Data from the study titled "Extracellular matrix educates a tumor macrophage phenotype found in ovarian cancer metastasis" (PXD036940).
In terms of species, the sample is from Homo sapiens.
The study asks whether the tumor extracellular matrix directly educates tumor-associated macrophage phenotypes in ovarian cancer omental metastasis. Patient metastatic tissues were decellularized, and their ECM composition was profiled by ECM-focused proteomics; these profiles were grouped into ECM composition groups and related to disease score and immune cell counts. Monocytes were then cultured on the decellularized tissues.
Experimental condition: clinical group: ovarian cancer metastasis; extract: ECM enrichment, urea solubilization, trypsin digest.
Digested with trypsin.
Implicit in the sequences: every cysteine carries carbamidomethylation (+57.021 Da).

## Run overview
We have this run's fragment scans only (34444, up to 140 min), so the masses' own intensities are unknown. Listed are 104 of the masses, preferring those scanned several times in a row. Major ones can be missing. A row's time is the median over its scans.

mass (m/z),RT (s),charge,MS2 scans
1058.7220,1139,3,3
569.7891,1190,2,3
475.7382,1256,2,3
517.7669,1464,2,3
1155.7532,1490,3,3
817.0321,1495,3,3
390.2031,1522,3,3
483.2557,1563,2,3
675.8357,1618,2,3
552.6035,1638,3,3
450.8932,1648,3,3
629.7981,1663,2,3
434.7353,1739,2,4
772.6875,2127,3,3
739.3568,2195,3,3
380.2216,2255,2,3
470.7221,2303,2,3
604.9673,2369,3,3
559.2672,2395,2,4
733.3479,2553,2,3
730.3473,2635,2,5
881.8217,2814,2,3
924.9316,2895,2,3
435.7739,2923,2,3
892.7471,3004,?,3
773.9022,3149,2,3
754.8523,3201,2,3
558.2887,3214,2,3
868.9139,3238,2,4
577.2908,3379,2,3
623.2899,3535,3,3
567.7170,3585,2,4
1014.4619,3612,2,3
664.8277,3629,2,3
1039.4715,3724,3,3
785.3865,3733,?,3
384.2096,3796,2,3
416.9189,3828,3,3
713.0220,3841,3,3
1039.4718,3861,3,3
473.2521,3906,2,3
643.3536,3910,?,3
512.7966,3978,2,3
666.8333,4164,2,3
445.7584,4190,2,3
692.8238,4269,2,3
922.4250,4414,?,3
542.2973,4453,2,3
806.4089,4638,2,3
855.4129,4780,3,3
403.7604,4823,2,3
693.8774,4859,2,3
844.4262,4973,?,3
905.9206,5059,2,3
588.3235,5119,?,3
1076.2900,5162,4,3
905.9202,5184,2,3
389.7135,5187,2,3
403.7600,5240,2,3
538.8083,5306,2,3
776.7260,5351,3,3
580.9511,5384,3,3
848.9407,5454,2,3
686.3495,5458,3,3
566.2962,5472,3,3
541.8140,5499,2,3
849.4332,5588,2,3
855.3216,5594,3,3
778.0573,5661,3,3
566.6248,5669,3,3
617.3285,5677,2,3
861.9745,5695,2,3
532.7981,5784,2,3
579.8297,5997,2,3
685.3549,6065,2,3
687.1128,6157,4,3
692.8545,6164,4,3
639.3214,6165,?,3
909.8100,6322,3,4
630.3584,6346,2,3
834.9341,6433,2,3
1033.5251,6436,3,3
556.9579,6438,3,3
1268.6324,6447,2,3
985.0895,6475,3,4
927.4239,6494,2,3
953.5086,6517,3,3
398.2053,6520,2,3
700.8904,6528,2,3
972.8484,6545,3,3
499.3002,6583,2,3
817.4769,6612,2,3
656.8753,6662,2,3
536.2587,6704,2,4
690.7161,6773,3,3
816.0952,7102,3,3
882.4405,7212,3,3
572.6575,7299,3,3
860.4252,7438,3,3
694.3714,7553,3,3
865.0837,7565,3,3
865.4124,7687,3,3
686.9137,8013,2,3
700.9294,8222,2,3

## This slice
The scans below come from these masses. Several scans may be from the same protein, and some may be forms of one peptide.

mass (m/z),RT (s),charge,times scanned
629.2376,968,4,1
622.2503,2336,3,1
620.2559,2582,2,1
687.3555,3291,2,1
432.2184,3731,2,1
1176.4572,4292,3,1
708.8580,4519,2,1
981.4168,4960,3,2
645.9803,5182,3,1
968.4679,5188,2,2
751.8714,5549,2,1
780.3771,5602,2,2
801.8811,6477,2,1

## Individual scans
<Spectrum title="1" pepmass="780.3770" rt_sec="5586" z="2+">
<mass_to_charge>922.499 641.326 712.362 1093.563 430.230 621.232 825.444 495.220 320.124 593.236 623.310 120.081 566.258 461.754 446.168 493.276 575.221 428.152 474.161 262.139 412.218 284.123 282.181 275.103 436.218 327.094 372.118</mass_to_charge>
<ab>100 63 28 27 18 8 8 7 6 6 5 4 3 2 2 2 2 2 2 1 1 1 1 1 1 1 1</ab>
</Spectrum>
Best hit: DGFFGNPLAPNPADK (99%)
Protein: Laminin subunit gamma-1 (LAMC1, P11047)
Labelled peaks: imm F = 120.081, y_2 = 262.139, internal PLA = 282.181, internal PAD = 284.123, b_3 = 320.124, y_4-H2O = 412.218, y_4 = 430.230, y_9++ = 461.754, internal PLAPN = 493.276, internal PNPAD = 495.220, b_6-NH3 = 621.232, y_6-H2O = 623.310, y_6 = 641.326, y_7 = 712.362, y_8 = 825.444, y_9 = 922.499, y_11 = 1093.563

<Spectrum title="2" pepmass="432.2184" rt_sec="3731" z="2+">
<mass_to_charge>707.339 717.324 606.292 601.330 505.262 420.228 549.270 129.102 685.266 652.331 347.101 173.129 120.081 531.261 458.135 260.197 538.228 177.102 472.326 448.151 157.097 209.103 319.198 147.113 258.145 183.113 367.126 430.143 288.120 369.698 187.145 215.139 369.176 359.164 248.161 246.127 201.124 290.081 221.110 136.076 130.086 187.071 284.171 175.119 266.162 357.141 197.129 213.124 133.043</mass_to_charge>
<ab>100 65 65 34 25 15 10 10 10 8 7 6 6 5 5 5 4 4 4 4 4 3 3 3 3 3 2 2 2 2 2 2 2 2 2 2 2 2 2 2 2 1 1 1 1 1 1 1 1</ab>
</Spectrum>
Best hit: (carb)-LTGECLK (90%)
Protein: Laminin subunit gamma-1 (LAMC1, P11047)
Labelled peaks: a_1 = 129.102, y_1-NH3 = 130.086, imm C(cam) = 133.043, y_1 = 147.113, b_1 = 157.097, internal GE = 187.071, b_2 = 258.145, y_2 = 260.197, internal TGE = 288.120, internal EC = 290.081, internal GEC = 347.101, y_3 = 420.228, internal TGEC = 448.151, y_4-H2O = 531.261, y_4 = 549.270, y_5 = 606.292, y_6 = 707.339, b_6 = 717.324

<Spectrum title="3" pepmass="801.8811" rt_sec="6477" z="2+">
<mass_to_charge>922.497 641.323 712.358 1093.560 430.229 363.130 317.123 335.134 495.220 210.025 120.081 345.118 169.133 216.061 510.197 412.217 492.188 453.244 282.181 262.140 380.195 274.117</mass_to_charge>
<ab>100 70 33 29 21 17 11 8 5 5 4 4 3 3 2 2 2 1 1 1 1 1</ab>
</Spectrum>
Against scan 1, the neutral mass is about 43.01 Da heavier. Shared peaks include that scan's y_2, y_4, y_6, y_7, y_9 and y_11. Shifted by that mass: that scan's b_3 to 363.130.
Best hit: (carb)-DGFFGNPLAPNPADK (80%)
Protein: Laminin subunit gamma-1 (LAMC1, P11047), if the peptide is right
Labelled peaks: imm F = 120.081, b_2 = 216.061, y_2 = 262.140, internal PLA = 282.181, a_3 = 335.134, b_3-H2O = 345.118, b_3 = 363.130, internal APNP = 380.195, y_4-H2O = 412.217, y_4 = 430.229, y_9-NH3++ = 453.244, b_4-H2O = 492.188, internal PNPAD = 495.220, b_4 = 510.197, y_6 = 641.323, y_7 = 712.358, y_9 = 922.497, y_11 = 1093.560

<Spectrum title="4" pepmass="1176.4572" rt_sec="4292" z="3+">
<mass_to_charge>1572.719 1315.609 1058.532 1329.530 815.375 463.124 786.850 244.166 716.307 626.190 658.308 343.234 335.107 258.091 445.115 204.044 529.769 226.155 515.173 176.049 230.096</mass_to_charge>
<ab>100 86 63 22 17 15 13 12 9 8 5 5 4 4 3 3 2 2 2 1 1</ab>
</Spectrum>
Best hit: (carb)-CSDGYYGDSTAGTSSDCQPCPCPGGSSCAVVPK (40%)
Protein: Laminin subunit gamma-1 (LAMC1, P11047), if the peptide is right
Labelled peaks: a_1 = 176.049, b_1 = 204.044, y_2-H2O = 226.155, internal PC-CO = 230.096, y_2 = 244.166, internal PC = 258.091, y_3 = 343.234, b_4-H2O = 445.115, b_4 = 463.124, internal PCPC = 515.173, y_11++ = 529.769, b_5 = 626.190, y_13++ = 658.308, y_15++ = 786.850, y_11 = 1058.532, y_13 = 1315.609

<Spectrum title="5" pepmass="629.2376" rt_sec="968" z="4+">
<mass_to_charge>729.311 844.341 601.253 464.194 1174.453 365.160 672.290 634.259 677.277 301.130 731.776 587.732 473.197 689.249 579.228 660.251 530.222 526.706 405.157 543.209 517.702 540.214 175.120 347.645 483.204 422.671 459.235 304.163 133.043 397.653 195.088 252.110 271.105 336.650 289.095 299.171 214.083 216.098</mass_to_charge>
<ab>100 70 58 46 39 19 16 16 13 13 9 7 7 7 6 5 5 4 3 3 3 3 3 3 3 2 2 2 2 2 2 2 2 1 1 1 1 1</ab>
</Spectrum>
Best hit: (carb)-STGHGGHCTNCQDNTDGAHCER (90%)
Protein: Laminin subunit gamma-1 (LAMC1, P11047)
Labelled peaks: imm C(cam) = 133.043, y_1 = 175.120, internal GH = 195.088, b_2-H2O = 214.083, internal TN = 216.098, internal GHG = 252.110, b_3-H2O = 271.105, y_4++ = 301.130, y_2 = 304.163, y_5++ = 336.650, y_6++ = 365.160, y_7++ = 422.671, y_3 = 464.194, y_8++ = 473.197, b_10-H2O++ = 517.702, b_10++ = 526.706, y_9++ = 530.222, b_6 = 540.214, y_10++ = 587.732, y_4 = 601.253, y_5 = 672.290, b_7 = 677.277, y_6 = 729.311, y_12++ = 731.776, y_7 = 844.341, y_10 = 1174.453

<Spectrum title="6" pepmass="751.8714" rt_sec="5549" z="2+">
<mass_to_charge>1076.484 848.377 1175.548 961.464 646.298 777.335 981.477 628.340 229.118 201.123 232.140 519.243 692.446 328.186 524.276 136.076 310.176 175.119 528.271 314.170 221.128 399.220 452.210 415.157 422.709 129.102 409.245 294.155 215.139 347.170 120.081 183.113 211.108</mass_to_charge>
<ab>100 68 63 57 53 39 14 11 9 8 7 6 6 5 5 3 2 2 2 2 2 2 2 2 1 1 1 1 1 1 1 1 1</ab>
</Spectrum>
Best hit: EVVVDLAMPMADGR (99%)
Protein: Prostacyclin synthase (PTGIS, Q16647)
Labelled peaks: y_1 = 175.119, a_2 = 201.123, b_2-H2O = 211.108, b_2 = 229.118, y_2 = 232.140, b_3-H2O = 310.176, internal VVD = 314.170, b_3 = 328.186, y_3 = 347.170, b_4-H2O = 409.245, b_5-H2O = 524.276, y_6 = 646.298, y_7 = 777.335, y_8 = 848.377, y_9 = 961.464, y_10 = 1076.484, y_11 = 1175.548

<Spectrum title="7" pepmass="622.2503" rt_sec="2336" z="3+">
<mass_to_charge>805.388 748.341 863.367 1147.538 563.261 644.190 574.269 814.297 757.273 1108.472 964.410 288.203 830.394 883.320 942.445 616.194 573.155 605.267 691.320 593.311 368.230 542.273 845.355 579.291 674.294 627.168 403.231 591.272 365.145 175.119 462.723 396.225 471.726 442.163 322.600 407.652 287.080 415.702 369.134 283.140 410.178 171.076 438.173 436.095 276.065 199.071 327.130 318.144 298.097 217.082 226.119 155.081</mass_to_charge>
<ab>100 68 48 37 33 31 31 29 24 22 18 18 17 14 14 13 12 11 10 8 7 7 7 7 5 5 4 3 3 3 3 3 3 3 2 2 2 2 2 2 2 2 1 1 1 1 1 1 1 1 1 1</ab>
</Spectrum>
Best hit: CDCHALGSTN(deam)GQCDIR (99%)
Protein: Laminin subunit gamma-1 (LAMC1, P11047)
Labelled peaks: y_1 = 175.119, internal TN(deam)-H2O = 199.071, internal TN(deam) = 217.082, b_2 = 276.065, b_4++ = 287.080, y_2 = 288.203, internal CH = 298.097, b_5++ = 322.600, internal CHA = 369.134, y_3 = 403.231, b_7++ = 407.652, b_3 = 436.095, b_8-H2O++ = 442.163, y_4 = 563.261, b_4 = 573.155, a_5 = 616.194, b_5 = 644.190, y_5-NH3 = 674.294, y_5 = 691.320, y_6 = 748.341, b_6 = 757.273, b_7 = 814.297, y_7-H2O = 845.355, y_7 = 863.367, b_8-H2O = 883.320, y_8 = 964.410, y_10 = 1108.472

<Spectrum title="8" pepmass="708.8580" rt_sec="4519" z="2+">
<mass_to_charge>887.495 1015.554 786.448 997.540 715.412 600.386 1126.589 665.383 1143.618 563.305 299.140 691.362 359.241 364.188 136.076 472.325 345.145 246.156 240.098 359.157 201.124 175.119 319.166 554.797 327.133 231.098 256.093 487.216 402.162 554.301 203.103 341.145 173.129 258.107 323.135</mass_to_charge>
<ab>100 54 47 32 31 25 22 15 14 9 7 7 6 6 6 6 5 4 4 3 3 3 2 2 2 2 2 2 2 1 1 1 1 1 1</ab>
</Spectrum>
Best hit: (carb)-TEQQTADQLLAR (85%)
Protein: Laminin subunit gamma-1 (LAMC1, P11047)
Labelled peaks: y_1 = 175.119, internal EQ-H2O = 240.098, y_2 = 246.156, b_2-H2O = 256.093, internal EQ = 258.107, y_3 = 359.241, b_3 = 402.162, y_4 = 472.325, internal EQQT = 487.216, y_10-H2O++ = 563.305, y_5 = 600.386, y_6 = 715.412, y_7 = 786.448, y_8 = 887.495, y_9-H2O = 997.540, y_9 = 1015.554, y_10-NH3 = 1126.589, y_10 = 1143.618

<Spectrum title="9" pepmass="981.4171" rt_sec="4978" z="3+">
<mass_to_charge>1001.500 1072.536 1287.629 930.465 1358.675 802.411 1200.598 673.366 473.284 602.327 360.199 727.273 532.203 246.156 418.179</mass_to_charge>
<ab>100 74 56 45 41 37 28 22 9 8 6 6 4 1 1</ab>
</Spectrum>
Best hit: KQDDADQDM(ox)MMAGMASQAAQEAEINAR (40%) or KQDDADQDMM(ox)MAGMASQAAQEAEINAR (30%) or KQDDADQDMMM(ox)AGMASQAAQEAEINAR (25%)
The doubt is over which residue is modified.
Protein: Laminin subunit gamma-1 (LAMC1, P11047)
Labelled peaks, taking the likeliest candidate: y_2 = 246.156, y_3 = 360.199, internal MASQ = 418.179, y_4 = 473.284, b_9++ = 532.203, y_5 = 602.327, y_6 = 673.366, b_13++ = 727.273, y_7 = 802.411, y_8 = 930.465, y_9 = 1001.500, y_10 = 1072.536, y_11 = 1200.598, y_12 = 1287.629, y_13 = 1358.675

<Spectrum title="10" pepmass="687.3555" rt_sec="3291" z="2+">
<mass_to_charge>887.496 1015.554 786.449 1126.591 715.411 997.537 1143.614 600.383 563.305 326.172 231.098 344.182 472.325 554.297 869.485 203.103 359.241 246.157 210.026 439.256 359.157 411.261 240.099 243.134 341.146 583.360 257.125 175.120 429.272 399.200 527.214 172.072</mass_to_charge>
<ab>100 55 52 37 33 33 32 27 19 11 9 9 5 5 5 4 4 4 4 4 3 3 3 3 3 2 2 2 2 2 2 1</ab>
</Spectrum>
Compared with scan 8, this peptide measures about 43.00 Da lighter. Recurring here: scan 8's y_3, y_4, y_5, y_6, y_7, y_8, y_9 and y_10. Shifted by that mass: that scan's b_3 to 359.157.
Best hit: TEQQTADQLLAR (99%)
Protein: Laminin subunit gamma-1 (LAMC1, P11047)
Labelled peaks: y_1 = 175.120, a_2 = 203.103, b_2 = 231.098, y_2 = 246.157, internal QQ = 257.125, b_3-H2O = 341.146, b_3 = 359.157, y_3 = 359.241, y_4 = 472.325, y_10-H2O++ = 563.305, y_5-NH3 = 583.360, y_5 = 600.383, y_6 = 715.411, y_7 = 786.449, y_8-H2O = 869.485, y_8 = 887.496, y_9-H2O = 997.537, y_9 = 1015.554, y_10-NH3 = 1126.591, y_10 = 1143.614

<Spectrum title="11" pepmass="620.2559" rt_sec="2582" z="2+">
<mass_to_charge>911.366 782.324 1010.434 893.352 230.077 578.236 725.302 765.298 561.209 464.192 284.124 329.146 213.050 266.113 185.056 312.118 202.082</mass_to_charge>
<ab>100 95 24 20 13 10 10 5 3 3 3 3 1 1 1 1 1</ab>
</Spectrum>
Best hit: DNVEGFNCER (99%)
Protein: Laminin subunit gamma-1 (LAMC1, P11047)
Labelled peaks: a_2 = 202.082, b_2-NH3 = 213.050, b_2 = 230.077, b_3-NH3 = 312.118, b_3 = 329.146, y_3 = 464.192, y_4-NH3 = 561.209, y_4 = 578.236, y_5 = 725.302, y_6-NH3 = 765.298, y_6 = 782.324, y_7-H2O = 893.352, y_7 = 911.366, y_8 = 1010.434

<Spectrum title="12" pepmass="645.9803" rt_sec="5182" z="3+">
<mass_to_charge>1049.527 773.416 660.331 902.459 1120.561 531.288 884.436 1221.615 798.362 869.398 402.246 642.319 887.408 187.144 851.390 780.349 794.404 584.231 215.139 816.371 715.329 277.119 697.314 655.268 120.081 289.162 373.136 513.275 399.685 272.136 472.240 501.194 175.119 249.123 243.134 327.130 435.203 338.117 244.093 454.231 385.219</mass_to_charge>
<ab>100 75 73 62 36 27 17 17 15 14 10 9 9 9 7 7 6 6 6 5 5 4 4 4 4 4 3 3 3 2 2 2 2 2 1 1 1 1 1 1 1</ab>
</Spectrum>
Best hit: TLAGEN(deam)QTAFEIEELNR (65%) or TLAGENQ(deam)TAFEIEELNR (35%)
The doubt is over which residue is modified.
Protein: Laminin subunit gamma-1 (LAMC1, P11047)
Labelled peaks, taking the likeliest candidate: imm F = 120.081, y_1 = 175.119, a_2 = 187.144, b_2 = 215.139, internal EI = 243.134, internal N(deam)Q = 244.093, internal FE-CO = 249.123, y_2-NH3 = 272.136, internal FE = 277.119, y_2 = 289.162, internal EN(deam)Q = 373.136, y_3-NH3 = 385.219, y_3 = 402.246, b_5-H2O = 454.231, b_5 = 472.240, y_4-H2O = 513.275, y_4 = 531.288, y_5-H2O = 642.319, y_5 = 660.331, b_7-H2O = 697.314, b_7 = 715.329, y_6 = 773.416, b_8-H2O = 798.362, b_8 = 816.371, b_9-H2O = 869.398, b_9 = 887.408, y_7 = 902.459, y_8 = 1049.527, y_9 = 1120.561, y_10 = 1221.615

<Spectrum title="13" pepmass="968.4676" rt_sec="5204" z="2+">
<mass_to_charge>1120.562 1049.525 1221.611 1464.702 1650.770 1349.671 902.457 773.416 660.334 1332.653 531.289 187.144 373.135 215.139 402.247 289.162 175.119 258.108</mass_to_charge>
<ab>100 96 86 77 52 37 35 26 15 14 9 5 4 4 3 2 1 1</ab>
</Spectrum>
Best hit: TLAGEN(deam)QTAFEIEELNR (90%)
Protein: Laminin subunit gamma-1 (LAMC1, P11047)
Labelled peaks: y_1 = 175.119, a_2 = 187.144, b_2 = 215.139, internal AGE = 258.108, y_2 = 289.162, internal EN(deam)Q = 373.135, y_3 = 402.247, y_4 = 531.289, y_5 = 660.334, y_6 = 773.416, y_7 = 902.457, y_8 = 1049.525, y_9 = 1120.562, y_10 = 1221.611, y_11-NH3 = 1332.653, y_11 = 1349.671, y_12 = 1464.702, y_14 = 1650.770

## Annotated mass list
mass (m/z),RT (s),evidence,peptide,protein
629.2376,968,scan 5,(carb)-STGHGGHCTNCQDNTDGAHCER,LAMC1
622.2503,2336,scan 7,CDCHALGSTN(deam)GQCDIR,LAMC1
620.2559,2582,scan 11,DNVEGFNCER,LAMC1
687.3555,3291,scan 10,TEQQTADQLLAR,LAMC1
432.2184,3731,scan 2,(carb)-LTGECLK,LAMC1
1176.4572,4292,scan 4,(carb)-CSDGYYGDSTAGTSSDCQPCPCPGGSSCAVVPK (only a guess),"LAMC1, if the peptide is right"
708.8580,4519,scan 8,(carb)-TEQQTADQLLAR,LAMC1
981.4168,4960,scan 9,KQDDADQDM(ox)MMAGMASQAAQEAEINAR (site uncertain),LAMC1
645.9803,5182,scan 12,TLAGEN(deam)QTAFEIEELNR (site uncertain),LAMC1
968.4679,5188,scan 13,TLAGEN(deam)QTAFEIEELNR,LAMC1
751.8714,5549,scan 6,EVVVDLAMPMADGR,PTGIS
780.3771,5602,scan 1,DGFFGNPLAPNPADK,LAMC1
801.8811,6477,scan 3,(carb)-DGFFGNPLAPNPADK (uncertain),"LAMC1, if the peptide is right"

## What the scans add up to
- Scans 1, 2, 5, 7, 8, 9, 10, 11, 12 and 13: 8 peptides of Laminin subunit gamma-1 (LAMC1, P11047). These scans cover residues 360-381, 467-476, 845-851, 866-880, 935-950, 1218-1234, 1330-1341 and 1478-1504 of its 1609 residues. Scans 3 and 4 may belong here too.